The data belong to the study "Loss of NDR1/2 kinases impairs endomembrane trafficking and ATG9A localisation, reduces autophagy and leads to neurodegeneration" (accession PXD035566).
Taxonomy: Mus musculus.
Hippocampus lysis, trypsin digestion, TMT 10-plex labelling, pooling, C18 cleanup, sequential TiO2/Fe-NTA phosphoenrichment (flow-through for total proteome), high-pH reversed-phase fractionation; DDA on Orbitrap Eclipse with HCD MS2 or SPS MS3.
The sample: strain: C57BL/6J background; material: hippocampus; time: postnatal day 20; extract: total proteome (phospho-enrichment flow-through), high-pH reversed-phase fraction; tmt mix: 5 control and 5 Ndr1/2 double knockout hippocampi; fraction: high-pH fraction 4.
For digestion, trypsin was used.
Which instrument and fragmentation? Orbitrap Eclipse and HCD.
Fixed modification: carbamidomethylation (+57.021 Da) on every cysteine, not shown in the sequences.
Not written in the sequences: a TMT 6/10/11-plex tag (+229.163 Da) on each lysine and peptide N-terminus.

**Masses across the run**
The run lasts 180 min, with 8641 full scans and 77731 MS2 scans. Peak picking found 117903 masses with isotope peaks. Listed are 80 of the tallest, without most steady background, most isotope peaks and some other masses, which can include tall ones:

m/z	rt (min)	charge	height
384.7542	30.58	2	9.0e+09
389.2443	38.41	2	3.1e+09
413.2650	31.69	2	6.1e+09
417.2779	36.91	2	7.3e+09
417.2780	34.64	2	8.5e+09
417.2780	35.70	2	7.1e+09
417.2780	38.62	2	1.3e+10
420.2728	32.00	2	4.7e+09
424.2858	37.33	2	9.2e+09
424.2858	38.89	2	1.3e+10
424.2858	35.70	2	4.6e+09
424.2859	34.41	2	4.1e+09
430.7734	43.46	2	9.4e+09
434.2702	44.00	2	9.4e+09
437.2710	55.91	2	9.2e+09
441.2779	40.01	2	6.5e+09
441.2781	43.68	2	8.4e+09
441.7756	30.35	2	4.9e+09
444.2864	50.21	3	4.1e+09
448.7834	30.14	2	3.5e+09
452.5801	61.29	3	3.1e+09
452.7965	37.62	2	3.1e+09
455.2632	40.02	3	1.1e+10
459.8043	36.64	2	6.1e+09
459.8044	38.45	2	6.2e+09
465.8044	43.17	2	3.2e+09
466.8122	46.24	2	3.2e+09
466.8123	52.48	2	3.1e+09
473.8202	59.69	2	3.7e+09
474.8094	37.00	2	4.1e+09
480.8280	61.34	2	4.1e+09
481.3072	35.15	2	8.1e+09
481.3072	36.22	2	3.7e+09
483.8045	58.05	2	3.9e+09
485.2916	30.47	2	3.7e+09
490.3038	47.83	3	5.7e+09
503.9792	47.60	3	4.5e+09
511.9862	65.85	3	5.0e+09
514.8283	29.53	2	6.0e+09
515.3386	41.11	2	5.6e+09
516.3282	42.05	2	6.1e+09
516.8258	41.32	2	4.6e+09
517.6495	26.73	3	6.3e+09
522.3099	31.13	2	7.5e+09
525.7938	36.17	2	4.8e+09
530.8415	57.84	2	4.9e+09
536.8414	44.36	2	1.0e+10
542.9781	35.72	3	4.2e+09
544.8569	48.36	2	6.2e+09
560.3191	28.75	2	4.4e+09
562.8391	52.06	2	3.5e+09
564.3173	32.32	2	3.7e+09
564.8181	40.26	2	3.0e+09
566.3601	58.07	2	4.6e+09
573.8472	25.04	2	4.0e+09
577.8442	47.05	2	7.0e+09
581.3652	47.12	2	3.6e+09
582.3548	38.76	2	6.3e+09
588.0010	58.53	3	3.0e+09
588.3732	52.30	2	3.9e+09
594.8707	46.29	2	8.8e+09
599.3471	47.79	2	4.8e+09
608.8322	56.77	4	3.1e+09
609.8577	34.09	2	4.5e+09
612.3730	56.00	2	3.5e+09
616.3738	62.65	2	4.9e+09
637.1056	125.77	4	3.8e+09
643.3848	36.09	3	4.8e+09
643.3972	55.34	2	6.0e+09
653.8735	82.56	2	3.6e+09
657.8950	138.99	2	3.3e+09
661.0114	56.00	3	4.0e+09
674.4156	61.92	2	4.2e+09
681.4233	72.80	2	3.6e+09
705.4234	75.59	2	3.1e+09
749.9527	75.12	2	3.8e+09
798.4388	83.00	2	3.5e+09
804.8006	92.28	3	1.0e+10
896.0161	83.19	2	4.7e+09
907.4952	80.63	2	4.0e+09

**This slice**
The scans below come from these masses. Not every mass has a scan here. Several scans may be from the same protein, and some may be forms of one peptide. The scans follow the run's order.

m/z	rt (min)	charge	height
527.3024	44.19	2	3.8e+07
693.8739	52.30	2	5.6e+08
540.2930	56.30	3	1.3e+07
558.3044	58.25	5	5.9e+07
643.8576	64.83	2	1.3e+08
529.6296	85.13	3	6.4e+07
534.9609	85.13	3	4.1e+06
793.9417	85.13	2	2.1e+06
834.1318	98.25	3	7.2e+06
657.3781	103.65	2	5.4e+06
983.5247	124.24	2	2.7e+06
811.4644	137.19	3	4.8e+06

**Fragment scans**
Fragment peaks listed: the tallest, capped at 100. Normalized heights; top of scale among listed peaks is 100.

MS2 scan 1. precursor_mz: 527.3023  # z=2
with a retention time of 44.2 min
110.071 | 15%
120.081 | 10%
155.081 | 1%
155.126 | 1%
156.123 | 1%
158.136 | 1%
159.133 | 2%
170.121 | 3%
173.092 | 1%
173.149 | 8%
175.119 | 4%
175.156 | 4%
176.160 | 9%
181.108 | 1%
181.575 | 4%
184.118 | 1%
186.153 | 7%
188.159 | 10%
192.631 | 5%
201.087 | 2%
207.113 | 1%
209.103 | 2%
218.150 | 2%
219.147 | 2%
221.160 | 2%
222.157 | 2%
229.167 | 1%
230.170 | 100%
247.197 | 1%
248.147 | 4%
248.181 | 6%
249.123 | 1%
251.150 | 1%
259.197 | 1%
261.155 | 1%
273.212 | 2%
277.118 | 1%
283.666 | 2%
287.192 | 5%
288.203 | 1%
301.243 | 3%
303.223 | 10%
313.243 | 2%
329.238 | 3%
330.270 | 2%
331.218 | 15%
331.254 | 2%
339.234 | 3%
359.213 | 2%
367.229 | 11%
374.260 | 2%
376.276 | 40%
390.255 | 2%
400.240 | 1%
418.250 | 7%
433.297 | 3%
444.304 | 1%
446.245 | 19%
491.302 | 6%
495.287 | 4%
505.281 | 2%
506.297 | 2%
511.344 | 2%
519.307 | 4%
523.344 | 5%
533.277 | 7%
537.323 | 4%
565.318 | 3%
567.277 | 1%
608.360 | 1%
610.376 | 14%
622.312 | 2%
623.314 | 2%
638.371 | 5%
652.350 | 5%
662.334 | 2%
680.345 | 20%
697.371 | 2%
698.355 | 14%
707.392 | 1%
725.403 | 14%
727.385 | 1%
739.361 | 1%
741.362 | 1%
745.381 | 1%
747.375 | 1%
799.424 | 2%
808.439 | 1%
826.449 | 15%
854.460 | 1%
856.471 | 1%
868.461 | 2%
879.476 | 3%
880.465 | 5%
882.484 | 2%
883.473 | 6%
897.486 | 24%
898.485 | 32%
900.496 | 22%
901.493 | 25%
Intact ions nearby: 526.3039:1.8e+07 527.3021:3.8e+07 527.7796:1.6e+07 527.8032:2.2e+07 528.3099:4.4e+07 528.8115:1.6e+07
First choice: not identified

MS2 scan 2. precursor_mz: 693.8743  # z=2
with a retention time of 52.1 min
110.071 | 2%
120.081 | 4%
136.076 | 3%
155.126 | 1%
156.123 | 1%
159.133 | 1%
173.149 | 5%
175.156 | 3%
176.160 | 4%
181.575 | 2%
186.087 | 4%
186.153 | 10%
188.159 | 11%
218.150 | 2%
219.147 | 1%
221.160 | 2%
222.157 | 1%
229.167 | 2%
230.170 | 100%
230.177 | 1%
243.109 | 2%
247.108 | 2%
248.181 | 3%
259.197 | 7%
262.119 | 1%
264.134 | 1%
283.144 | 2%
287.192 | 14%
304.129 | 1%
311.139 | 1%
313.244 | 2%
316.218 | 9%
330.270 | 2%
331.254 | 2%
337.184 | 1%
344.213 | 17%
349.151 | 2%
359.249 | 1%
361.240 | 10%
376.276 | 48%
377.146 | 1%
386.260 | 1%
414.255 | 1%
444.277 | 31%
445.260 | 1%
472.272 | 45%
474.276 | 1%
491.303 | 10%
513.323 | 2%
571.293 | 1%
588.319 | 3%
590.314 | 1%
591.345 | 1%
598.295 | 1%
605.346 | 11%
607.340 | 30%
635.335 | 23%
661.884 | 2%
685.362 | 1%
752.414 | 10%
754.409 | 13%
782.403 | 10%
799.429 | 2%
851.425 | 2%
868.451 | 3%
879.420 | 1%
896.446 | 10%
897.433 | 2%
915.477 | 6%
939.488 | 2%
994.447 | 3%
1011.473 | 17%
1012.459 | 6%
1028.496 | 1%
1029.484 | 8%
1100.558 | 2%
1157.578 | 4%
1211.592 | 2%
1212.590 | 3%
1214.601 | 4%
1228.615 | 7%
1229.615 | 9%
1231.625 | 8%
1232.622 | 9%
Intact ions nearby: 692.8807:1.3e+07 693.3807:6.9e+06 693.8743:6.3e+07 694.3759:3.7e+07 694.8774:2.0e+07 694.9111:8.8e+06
First choice: GGQYFNDK
Posterior probability: 0.99
Source protein: Synaptic vesicle glycoprotein 2A (Sv2a, Q9JIS5)
Fragment annotation:
| m/z | ion |
|---|---|
| 120.081 | imm. F |
| 136.076 | imm. Y |
| 186.087 | internal GQ |
| 230.170 | tag ion |
| 259.197 | a1 |
| 262.119 | internal FN |
| 283.144 | internal YF-CO |
| 287.192 | b1 |
| 311.139 | internal YF |
| 316.218 | a2 |
| 344.213 | b2 |
| 349.151 | internal GQY |
| 359.249 | y1-NH3 |
| 376.276 | y1 |
| 377.146 | internal FND |
| 444.277 | a3 |
| 472.272 | b3 |
| 474.276 | y2-NH3 |
| 491.303 | y2 |
| 588.319 | y3-NH3 |
| 605.346 | y3 |
| 607.340 | a4 |
| 635.335 | b4 |
| 685.362 | parent-NH3++ |
| 752.414 | y4 |
| 754.409 | a5 |
| 782.403 | b5 |
| 868.451 | a6 |
| 879.420 | b6-NH3 |
| 896.446 | b6 |
| 915.477 | y5 |
| 994.447 | b7-NH3 |
| 1011.473 | b7 |
| 1100.558 | y7 |

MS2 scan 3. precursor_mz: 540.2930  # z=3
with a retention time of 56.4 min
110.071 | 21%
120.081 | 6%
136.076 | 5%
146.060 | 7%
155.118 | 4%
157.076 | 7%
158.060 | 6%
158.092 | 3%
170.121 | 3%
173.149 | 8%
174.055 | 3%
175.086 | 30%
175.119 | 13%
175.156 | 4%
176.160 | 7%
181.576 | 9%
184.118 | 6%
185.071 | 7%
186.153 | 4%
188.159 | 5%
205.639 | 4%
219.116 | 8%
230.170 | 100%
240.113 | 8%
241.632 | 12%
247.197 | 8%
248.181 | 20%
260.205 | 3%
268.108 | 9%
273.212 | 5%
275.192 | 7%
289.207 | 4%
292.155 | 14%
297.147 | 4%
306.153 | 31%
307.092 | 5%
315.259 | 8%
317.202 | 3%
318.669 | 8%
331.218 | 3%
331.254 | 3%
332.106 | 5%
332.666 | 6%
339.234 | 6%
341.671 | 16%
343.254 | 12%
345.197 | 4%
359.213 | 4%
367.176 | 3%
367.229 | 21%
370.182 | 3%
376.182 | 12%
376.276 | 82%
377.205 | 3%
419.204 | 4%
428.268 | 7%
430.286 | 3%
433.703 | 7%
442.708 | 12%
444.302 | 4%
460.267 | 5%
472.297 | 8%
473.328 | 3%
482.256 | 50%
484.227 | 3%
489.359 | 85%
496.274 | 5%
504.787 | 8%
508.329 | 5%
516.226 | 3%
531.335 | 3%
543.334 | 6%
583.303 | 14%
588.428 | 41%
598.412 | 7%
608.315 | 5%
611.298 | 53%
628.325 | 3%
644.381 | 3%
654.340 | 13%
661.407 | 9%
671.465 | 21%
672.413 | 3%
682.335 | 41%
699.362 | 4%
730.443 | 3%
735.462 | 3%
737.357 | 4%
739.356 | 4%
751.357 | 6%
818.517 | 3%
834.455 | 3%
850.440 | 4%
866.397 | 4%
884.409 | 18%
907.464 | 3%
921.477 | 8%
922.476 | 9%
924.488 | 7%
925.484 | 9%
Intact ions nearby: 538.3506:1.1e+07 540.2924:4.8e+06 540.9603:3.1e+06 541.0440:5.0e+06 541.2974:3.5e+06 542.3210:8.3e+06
First choice: HDEAW(+15.99)M(+15.99)VLK
Posterior probability: 0.90
Source protein: Synaptic vesicle glycoprotein 2A (Sv2a, Q9JIS5)
Fragment annotation:
| m/z | ion |
|---|---|
| 110.071 | imm. H |
| 184.118 | b1++ |
| 230.170 | tag ion |
| 241.632 | b2++ |
| 297.147 | b3-H2O++ |
| 306.153 | b3++ |
| 332.666 | b4-H2O++ |
| 339.234 | a1 |
| 341.671 | b4++ |
| 367.229 | b1 |
| 376.276 | y1 |
| 433.703 | b5-H2O++ |
| 442.708 | b5++ |
| 482.256 | b2 |
| 489.359 | y2 |
| 496.274 | y6-NH3++ |
| 504.787 | y6++ |
| 516.226 | b6++ |
| 583.303 | a3 |
| 588.428 | y3 |
| 611.298 | b3 |
| 654.340 | a4 |
| 671.465 | y4-CH4SO |
| 682.335 | b4 |
| 735.462 | y4 |
| 866.397 | b5-H2O |
| 884.409 | b5 |

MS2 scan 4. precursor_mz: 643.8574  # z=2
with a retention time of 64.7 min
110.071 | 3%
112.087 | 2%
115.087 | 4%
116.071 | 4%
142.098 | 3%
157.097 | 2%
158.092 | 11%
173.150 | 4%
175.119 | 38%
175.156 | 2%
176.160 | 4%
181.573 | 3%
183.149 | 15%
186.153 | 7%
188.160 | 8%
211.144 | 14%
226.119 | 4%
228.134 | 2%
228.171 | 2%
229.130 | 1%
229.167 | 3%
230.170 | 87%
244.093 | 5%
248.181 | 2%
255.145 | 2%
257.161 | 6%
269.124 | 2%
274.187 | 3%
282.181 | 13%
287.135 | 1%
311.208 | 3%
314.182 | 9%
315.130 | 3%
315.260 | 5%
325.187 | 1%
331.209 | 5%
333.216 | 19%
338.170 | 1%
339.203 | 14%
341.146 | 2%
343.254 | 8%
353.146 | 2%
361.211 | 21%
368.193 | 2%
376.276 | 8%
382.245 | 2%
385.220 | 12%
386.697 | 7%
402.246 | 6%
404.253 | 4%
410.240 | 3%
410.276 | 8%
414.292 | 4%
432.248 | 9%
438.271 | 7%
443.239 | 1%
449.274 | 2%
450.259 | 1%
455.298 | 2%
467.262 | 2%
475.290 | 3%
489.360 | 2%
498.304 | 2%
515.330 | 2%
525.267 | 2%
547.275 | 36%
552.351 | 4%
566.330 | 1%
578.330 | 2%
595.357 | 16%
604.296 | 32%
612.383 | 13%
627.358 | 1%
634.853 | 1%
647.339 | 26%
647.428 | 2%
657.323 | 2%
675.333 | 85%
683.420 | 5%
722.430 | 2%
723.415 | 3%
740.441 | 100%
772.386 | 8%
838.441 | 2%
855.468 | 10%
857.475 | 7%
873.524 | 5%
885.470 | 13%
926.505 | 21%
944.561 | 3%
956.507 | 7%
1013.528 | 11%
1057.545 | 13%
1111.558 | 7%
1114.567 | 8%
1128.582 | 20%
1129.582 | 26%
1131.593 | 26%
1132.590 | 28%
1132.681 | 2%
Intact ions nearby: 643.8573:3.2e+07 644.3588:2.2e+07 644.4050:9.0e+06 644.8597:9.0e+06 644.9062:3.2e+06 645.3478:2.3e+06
First choice: MADGAPLAGVR
Posterior probability: 0.99
Source protein: Synaptic vesicle glycoprotein 2A (Sv2a, Q9JIS5)
Fragment annotation:
| m/z | ion |
|---|---|
| 112.087 | imm. R-NH3 |
| 157.097 | internal GV |
| 158.092 | y1-NH3 |
| 175.119 | y1 |
| 183.149 | internal PL-CO |
| 211.144 | internal PL |
| 226.119 | internal GAP |
| 228.134 | internal AGV |
| 230.170 | tag ion |
| 244.093 | internal ADG |
| 257.161 | y2-NH3 |
| 274.187 | y2 |
| 282.181 | internal APL |
| 314.182 | y3-NH3 |
| 315.130 | internal ADGA |
| 331.209 | y3 |
| 333.216 | a1 |
| 339.203 | internal GAPL |
| 341.146 | internal DGAP |
| 361.211 | b1 |
| 385.220 | y4-NH3 |
| 402.246 | y4 |
| 404.253 | a2 |
| 432.248 | b2 |
| 438.271 | internal PLAGV |
| 498.304 | y5-NH3 |
| 515.330 | y5 |
| 547.275 | b3 |
| 595.357 | y6-NH3 |
| 604.296 | b4 |
| 612.383 | y6 |
| 634.853 | parent-H2O++ |
| 647.339 | a5 |
| 657.323 | b5-H2O |
| 675.333 | b5 |
| 683.420 | y7 |
| 723.415 | y8-NH3 |
| 740.441 | y8 |
| 772.386 | b6 |
| 838.441 | y9-NH3 |
| 855.468 | y9 |
| 857.475 | a7 |
| 885.470 | b7 |
| 926.505 | y10 |
| 956.507 | b8 |
| 1013.528 | b9 |

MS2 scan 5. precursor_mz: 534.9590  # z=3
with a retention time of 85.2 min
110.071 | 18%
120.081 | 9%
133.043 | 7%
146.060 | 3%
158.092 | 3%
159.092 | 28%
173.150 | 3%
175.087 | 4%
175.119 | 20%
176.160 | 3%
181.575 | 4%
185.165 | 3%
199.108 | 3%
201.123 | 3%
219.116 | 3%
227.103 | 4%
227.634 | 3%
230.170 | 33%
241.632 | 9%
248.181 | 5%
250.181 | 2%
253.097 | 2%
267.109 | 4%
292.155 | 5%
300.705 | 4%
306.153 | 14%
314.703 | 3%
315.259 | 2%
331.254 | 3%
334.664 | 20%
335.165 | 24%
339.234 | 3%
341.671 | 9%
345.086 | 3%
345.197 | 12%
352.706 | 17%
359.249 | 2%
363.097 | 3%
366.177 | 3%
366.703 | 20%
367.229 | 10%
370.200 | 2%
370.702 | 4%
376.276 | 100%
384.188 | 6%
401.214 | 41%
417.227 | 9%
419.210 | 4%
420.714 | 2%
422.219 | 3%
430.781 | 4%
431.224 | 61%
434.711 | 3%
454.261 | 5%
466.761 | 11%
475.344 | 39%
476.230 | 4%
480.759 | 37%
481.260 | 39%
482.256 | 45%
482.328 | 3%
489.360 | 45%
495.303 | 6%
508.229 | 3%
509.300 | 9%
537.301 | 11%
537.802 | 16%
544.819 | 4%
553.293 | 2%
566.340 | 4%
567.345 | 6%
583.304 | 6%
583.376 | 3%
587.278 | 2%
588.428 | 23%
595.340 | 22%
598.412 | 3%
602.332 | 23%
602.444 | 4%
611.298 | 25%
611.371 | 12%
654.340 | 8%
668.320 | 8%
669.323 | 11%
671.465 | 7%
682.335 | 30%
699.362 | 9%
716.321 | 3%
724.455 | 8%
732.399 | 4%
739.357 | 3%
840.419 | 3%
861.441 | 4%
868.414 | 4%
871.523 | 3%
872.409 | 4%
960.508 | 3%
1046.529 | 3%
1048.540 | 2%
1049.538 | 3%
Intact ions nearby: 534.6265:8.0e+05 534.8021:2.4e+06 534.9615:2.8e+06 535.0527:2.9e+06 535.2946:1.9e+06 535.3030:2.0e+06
Compared with scan 3, this peptide measures about 16.00 Da lighter. Recurring here: scan 3's b2++, b3, b3++, b4, b4++, y1, y2 and y3. Moved by the same mass, divided by the ion's charge: that scan's b5 to 868.414, b5++ to 434.711, b6++ to 508.229.
First choice: HDEAWM(+15.99)VLK
Posterior probability: 0.99
Source protein: Synaptic vesicle glycoprotein 2A (Sv2a, Q9JIS5)
Fragment annotation:
| m/z | ion |
|---|---|
| 110.071 | imm. H |
| 159.092 | imm. W |
| 230.170 | tag ion |
| 241.632 | b2++ |
| 306.153 | b3++ |
| 339.234 | a1 |
| 341.671 | b4++ |
| 359.249 | y1-NH3 |
| 367.229 | b1 |
| 376.276 | y1 |
| 434.711 | b5++ |
| 454.261 | a2 |
| 482.256 | b2 |
| 489.360 | y2 |
| 508.229 | b6++ |
| 583.304 | a3 |
| 588.428 | y3 |
| 611.298 | b3 |
| 654.340 | a4 |
| 671.465 | y4-CH4SO |
| 682.335 | b4 |
| 840.419 | a5 |
| 868.414 | b5 |
Another precursor seems to contribute: DHLHEVLLCSDLVK (4+, m/z 534.80): y2 475.344, b3 595.340, b4 732.399, b5 861.441, b6 960.508

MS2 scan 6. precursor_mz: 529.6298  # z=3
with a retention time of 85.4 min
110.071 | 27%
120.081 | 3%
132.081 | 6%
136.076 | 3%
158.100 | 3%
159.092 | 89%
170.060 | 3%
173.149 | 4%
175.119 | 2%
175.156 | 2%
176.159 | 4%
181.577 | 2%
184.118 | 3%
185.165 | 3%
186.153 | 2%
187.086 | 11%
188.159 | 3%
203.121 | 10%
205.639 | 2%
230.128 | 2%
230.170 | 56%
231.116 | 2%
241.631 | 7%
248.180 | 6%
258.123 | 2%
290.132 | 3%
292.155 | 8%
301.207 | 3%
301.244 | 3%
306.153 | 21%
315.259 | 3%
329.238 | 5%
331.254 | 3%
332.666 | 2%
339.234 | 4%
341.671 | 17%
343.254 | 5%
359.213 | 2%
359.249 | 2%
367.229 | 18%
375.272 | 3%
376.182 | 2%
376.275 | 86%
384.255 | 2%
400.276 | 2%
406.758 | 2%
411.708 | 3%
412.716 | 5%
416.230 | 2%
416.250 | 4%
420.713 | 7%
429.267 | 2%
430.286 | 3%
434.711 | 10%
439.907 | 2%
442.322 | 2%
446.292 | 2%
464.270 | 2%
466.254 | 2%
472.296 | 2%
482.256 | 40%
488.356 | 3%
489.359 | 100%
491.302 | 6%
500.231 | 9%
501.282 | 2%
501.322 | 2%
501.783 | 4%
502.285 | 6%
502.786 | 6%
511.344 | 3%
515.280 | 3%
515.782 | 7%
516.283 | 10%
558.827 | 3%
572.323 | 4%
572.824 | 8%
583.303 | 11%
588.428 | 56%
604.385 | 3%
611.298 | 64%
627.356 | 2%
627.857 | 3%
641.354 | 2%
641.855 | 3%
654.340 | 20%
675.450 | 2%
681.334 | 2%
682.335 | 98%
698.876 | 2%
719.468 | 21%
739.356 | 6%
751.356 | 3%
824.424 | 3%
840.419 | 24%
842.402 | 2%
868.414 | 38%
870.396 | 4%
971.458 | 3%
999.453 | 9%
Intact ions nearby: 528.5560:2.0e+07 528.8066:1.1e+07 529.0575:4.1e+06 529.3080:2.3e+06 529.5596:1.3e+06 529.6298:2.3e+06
Relative to scan 5, this peptide measures about 15.99 Da lighter. Recurring here: that scan's b3++, b4, b4++, b5, b5++, y1, y2 and y3. Moved by the same mass, divided by the ion's charge: that scan's b6++ to 500.231.
First choice: HDEAWMVLK
Posterior probability: 0.99
Source protein: Synaptic vesicle glycoprotein 2A (Sv2a, Q9JIS5)
Fragment annotation:
| m/z | ion |
|---|---|
| 110.071 | imm. H |
| 159.092 | imm. W |
| 184.118 | b1++ |
| 203.121 | internal MV-CO |
| 230.128 | internal AW-CO |
| 230.170 | tag ion |
| 231.116 | internal MV |
| 241.631 | b2++ |
| 258.123 | internal AW |
| 306.153 | b3++ |
| 332.666 | b4-H2O++ |
| 339.234 | a1 |
| 341.671 | b4++ |
| 359.249 | y1-NH3 |
| 367.229 | b1 |
| 376.275 | y1 |
| 434.711 | b5++ |
| 482.256 | b2 |
| 489.359 | y2 |
| 500.231 | b6++ |
| 583.303 | a3 |
| 588.428 | y3 |
| 611.298 | b3 |
| 654.340 | a4 |
| 682.335 | b4 |
| 719.468 | y4 |
| 840.419 | a5 |
| 868.414 | b5 |
| 971.458 | a6 |
| 999.453 | b6 |

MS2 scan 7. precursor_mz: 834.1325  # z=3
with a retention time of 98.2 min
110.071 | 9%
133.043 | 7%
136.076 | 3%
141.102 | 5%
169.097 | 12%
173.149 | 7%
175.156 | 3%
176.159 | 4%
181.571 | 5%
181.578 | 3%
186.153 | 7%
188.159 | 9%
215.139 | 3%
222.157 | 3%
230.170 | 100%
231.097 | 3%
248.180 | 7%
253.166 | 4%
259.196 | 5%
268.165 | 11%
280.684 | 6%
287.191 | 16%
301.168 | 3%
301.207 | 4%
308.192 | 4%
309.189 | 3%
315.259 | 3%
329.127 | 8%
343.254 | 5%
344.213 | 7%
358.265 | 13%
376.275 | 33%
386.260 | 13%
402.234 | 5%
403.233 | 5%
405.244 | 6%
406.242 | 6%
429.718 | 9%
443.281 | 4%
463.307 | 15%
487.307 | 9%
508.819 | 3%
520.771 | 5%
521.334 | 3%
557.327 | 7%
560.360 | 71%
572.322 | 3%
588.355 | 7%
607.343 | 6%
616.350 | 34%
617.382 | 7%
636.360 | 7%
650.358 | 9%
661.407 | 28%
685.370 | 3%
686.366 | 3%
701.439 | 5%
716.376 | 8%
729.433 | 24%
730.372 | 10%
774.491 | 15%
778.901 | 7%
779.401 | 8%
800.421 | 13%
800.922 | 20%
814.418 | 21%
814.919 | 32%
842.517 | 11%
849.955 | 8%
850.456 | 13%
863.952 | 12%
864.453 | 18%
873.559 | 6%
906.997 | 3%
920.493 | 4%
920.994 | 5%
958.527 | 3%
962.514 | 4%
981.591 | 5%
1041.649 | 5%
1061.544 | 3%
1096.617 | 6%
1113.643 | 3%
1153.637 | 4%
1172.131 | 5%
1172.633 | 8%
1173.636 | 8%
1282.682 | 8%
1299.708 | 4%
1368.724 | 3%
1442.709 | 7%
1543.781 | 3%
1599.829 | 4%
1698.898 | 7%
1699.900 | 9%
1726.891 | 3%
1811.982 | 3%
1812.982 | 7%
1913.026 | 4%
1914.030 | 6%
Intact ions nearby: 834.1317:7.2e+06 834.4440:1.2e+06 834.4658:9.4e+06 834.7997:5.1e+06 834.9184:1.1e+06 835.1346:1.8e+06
First choice: GVTEILRDGECPAVITPSK
Posterior probability: 0.99
Source protein: Choline transporter-like protein 2 (Slc44a2, Q8BY89)
Fragment annotation:
| m/z | ion |
|---|---|
| 133.043 | imm. C(cam) |
| 141.102 | internal PA-CO |
| 169.097 | internal PA |
| 215.139 | internal IT |
| 230.170 | tag ion |
| 231.097 | internal TE |
| 259.196 | a1 |
| 268.165 | internal PAV |
| 280.684 | y3++ |
| 287.191 | b1 |
| 329.127 | internal CPA |
| 358.265 | a2 |
| 376.275 | y1 |
| 386.260 | b2 |
| 463.307 | y2 |
| 487.307 | b3 |
| 557.327 | b8++ |
| 560.360 | y3 |
| 588.355 | a4 |
| 616.350 | b4 |
| 650.358 | b10++ |
| 661.407 | y4 |
| 685.370 | y11-H2O++ |
| 701.439 | a5 |
| 729.433 | b5 |
| 730.372 | b11++ |
| 774.491 | y5 |
| 778.901 | b12++ |
| 779.401 | b12++ 13C |
| 814.418 | b13++ |
| 814.919 | b13++ 13C |
| 842.517 | b6 |
| 863.952 | b14++ |
| 864.453 | b14++ 13C |
| 873.559 | y6 |
| 920.493 | b15++ |
| 920.994 | b15++ 13C |
| 962.514 | b16-NH3++ |
| 981.591 | b7-NH3 |
| 1041.649 | y8 |
| 1096.617 | b8-NH3 |
| 1113.643 | b8 |
| 1153.637 | b9-NH3 |
| 1282.682 | b10-NH3 |
| 1299.708 | b10 |
| 1442.709 | b11-NH3 |
| 1698.898 | a14 |
| 1699.900 | a14 13C |
| 1726.891 | b14 |

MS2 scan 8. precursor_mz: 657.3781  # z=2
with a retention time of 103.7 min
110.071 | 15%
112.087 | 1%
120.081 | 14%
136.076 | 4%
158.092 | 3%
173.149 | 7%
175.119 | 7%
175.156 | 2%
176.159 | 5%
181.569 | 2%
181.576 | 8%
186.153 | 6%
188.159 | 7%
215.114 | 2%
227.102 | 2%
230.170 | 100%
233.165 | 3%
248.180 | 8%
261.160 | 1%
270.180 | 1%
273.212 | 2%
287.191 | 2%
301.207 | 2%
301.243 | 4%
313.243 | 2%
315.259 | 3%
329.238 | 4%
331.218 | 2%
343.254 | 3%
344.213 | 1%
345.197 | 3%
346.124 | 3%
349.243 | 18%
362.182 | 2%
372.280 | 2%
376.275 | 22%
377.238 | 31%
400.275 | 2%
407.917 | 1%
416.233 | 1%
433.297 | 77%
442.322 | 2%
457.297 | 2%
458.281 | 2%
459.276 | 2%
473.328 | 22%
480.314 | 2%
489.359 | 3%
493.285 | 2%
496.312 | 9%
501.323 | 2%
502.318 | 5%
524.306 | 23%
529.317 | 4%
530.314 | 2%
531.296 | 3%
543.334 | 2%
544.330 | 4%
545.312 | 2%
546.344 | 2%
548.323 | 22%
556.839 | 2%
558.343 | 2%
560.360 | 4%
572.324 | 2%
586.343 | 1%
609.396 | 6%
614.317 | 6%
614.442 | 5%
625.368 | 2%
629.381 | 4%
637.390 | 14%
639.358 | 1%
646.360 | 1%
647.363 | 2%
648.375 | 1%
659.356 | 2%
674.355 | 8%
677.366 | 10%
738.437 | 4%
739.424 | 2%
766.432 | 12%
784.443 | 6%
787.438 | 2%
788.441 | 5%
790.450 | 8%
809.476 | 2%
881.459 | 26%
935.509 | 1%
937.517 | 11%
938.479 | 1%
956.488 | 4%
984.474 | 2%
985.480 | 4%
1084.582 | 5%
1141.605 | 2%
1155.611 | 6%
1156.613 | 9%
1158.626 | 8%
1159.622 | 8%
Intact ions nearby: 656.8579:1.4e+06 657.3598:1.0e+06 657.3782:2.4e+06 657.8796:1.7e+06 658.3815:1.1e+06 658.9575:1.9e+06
First choice: FFLEN(+0.98)GK
Posterior probability: 0.99
Source protein: Synaptic vesicle glycoprotein 2A (Sv2a, Q9JIS5)
Fragment annotation:
| m/z | ion |
|---|---|
| 120.081 | imm. F |
| 230.170 | tag ion |
| 233.165 | internal FL-CO |
| 261.160 | internal FL |
| 349.243 | a1 |
| 376.275 | y1 |
| 377.238 | b1 |
| 433.297 | y2 |
| 496.312 | a2 |
| 524.306 | b2 |
| 530.314 | y3-H2O |
| 531.296 | y3-NH3 |
| 548.323 | y3 |
| 609.396 | a3 |
| 637.390 | b3 |
| 648.375 | parent-H2O++ |
| 659.356 | y4-H2O |
| 677.366 | y4 |
| 738.437 | a4 |
| 766.432 | b4 |
| 790.450 | y5 |
| 881.459 | b5 |
| 937.517 | y6 |
| 938.479 | b6 |

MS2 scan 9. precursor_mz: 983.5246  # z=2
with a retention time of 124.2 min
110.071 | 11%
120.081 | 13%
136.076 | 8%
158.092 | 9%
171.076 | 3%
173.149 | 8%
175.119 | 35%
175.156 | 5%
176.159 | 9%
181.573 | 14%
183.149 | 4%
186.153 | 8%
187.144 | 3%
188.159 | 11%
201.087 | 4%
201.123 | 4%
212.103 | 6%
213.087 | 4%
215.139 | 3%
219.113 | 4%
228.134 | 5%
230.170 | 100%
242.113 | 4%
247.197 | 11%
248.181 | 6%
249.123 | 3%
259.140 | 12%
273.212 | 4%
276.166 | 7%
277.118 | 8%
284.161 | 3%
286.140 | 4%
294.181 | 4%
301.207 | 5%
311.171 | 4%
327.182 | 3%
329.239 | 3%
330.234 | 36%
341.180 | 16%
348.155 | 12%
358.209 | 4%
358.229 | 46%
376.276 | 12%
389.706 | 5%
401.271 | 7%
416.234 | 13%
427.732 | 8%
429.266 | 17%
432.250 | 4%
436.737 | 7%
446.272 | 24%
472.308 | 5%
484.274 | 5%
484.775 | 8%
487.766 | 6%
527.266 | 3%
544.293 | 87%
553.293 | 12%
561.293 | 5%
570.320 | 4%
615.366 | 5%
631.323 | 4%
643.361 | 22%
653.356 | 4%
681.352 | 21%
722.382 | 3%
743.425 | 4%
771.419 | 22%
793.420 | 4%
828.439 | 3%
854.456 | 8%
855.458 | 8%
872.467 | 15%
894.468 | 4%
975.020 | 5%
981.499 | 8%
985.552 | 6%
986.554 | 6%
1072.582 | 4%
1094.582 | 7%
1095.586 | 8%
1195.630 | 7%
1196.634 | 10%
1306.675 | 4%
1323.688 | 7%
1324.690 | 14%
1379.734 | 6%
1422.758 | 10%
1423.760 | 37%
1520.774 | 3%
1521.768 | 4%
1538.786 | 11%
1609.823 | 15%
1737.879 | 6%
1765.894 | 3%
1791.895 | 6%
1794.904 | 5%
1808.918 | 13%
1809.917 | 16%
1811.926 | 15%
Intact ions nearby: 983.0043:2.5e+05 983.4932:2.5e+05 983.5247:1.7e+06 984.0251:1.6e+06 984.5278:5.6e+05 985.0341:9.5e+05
First choice: QADVQTLSTAFEAVTR
Posterior probability: 0.99
Source protein: Membrane-associated phosphatidylinositol transfer protein 1 (Pitpnm1, O35954)
Fragment annotation:
| m/z | ion |
|---|---|
| 120.081 | imm. F |
| 158.092 | y1-NH3 |
| 175.119 | y1 |
| 187.144 | internal TL-CO |
| 201.087 | internal EA |
| 201.123 | internal LS |
| 215.139 | internal TL |
| 219.113 | internal AF |
| 228.134 | internal VQ |
| 230.170 | tag ion |
| 249.123 | internal FE-CO |
| 259.140 | y2-NH3 |
| 276.166 | y2 |
| 277.118 | internal FE |
| 286.140 | internal ADV |
| 330.234 | a1 |
| 348.155 | internal AFE |
| 358.209 | y3-NH3 |
| 358.229 | b1 |
| 401.271 | a2 |
| 429.266 | b2 |
| 446.272 | y4 |
| 527.266 | b3-NH3 |
| 544.293 | b3 |
| 615.366 | a4 |
| 643.361 | b4 |
| 722.382 | y6 |
| 743.425 | a5 |
| 771.419 | b5 |
| 793.420 | y7 |
| 854.456 | b6-H2O |
| 855.458 | b6-H2O 13C |
| 872.467 | b6 |
| 894.468 | y8 |
| 975.020 | parent-NH3++ |
| 981.499 | y9 |
| 985.552 | b7 |
| 986.554 | b7 13C |
| 1072.582 | b8 |
| 1094.582 | y10 |
| 1095.586 | y10 13C |
| 1195.630 | y11 |
| 1196.634 | y11 13C |
| 1323.688 | y12 |
| 1422.758 | y13 |
| 1520.774 | b12 |
| 1521.768 | b12 13C |

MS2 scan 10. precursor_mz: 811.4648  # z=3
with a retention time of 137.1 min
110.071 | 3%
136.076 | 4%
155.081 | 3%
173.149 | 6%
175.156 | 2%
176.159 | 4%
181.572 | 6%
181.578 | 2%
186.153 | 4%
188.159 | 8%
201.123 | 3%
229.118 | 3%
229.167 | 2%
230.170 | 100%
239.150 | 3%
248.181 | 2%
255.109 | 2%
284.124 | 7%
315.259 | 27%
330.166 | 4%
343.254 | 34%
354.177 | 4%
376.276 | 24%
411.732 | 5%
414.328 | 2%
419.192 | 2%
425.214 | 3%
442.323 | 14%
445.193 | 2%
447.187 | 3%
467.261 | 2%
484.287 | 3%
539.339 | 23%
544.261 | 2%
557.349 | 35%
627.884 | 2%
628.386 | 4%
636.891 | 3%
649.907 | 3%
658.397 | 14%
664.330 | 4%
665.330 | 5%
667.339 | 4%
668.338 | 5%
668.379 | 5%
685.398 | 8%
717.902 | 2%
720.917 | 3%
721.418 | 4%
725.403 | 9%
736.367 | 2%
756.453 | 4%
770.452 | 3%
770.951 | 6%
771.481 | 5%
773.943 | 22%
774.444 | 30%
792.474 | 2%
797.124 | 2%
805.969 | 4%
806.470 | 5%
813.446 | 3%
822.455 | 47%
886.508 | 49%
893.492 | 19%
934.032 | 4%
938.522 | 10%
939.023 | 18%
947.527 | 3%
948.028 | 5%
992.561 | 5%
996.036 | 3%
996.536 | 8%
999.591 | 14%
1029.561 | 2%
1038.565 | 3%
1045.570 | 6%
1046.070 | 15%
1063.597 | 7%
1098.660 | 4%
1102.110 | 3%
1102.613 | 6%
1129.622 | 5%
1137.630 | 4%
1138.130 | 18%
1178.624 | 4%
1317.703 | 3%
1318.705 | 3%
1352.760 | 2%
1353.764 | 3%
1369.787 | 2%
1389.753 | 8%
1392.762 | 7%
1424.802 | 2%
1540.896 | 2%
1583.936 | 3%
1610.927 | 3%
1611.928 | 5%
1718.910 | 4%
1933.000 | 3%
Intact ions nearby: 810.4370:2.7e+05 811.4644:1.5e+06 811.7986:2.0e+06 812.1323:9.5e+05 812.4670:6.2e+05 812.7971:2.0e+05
First choice: IVDTIDIVRDAVAPGEYK
Posterior probability: 0.99
Source protein: Membrane-associated phosphatidylinositol transfer protein 1 (Pitpnm1, O35954)
Fragment annotation:
| m/z | ion |
|---|---|
| 136.076 | imm. Y |
| 155.081 | internal PG |
| 201.123 | internal ID-CO |
| 229.118 | internal ID |
| 230.170 | tag ion |
| 284.124 | internal PGE |
| 315.259 | a1 |
| 330.166 | internal DTI |
| 343.254 | b1 |
| 376.276 | y1 |
| 411.732 | y5++ |
| 414.328 | a2 |
| 442.323 | b2 |
| 445.193 | internal DTID |
| 447.187 | internal PGEY |
| 484.287 | internal DIVR |
| 539.339 | y2 |
| 557.349 | b3 |
| 627.884 | b9++ |
| 628.386 | b9++ 13C |
| 658.397 | b4 |
| 668.379 | y3 |
| 685.398 | b10++ |
| 720.917 | b11++ |
| 721.418 | b11++ 13C |
| 725.403 | y4 |
| 770.452 | b12++ |
| 771.481 | b5 |
| 773.943 | y12++ |
| 774.444 | y12++ 13C |
| 805.969 | b13++ |
| 806.470 | b13++ 13C |
| 822.455 | y5 |
| 886.508 | b6 |
| 893.492 | y6 |
| 938.522 | y15++ |
| 939.023 | y15++ 13C |
| 947.527 | b16++ |
| 948.028 | b16++ 13C |
| 992.561 | y7 |
| 996.036 | y16++ |
| 999.591 | b7 |
| 1045.570 | y17++ |
| 1063.597 | y8 |
| 1098.660 | b8 |
| 1178.624 | y9 |
| 1317.703 | y10-NH3 |
| 1318.705 | y10-NH3 13C |
| 1352.760 | b10-NH3 |
| 1353.764 | b10-NH3 13C |
| 1369.787 | b10 |
| 1610.927 | b13 |
| 1611.928 | b13 13C |

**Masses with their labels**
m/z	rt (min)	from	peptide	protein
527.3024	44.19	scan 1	not assigned	-
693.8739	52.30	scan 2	GGQYFNDK	Sv2a
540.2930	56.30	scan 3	HDEAW(+15.99)M(+15.99)VLK	Sv2a
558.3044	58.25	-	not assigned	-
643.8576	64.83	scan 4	MADGAPLAGVR	Sv2a
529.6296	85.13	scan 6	HDEAWMVLK	Sv2a
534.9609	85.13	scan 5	HDEAWM(+15.99)VLK	Sv2a
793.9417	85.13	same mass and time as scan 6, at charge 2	HDEAWMVLK	Sv2a
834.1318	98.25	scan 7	GVTEILRDGECPAVITPSK	Slc44a2
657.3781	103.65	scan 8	FFLEN(+0.98)GK	Sv2a
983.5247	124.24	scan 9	QADVQTLSTAFEAVTR	Pitpnm1
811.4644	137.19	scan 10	IVDTIDIVRDAVAPGEYK	Pitpnm1

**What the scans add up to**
- Scans 2, 3, 4, 5, 6 and 8: 4 peptides of Synaptic vesicle glycoprotein 2A (Sv2a, Q9JIS5). These scans cover residues 113-123, 360-375 and 508-515 of its 742 residues.
- Scans 9 and 10: 2 peptides of Membrane-associated phosphatidylinositol transfer protein 1 (Pitpnm1, O35954). These scans cover residues 137-154 and 450-465 of its 1243 residues.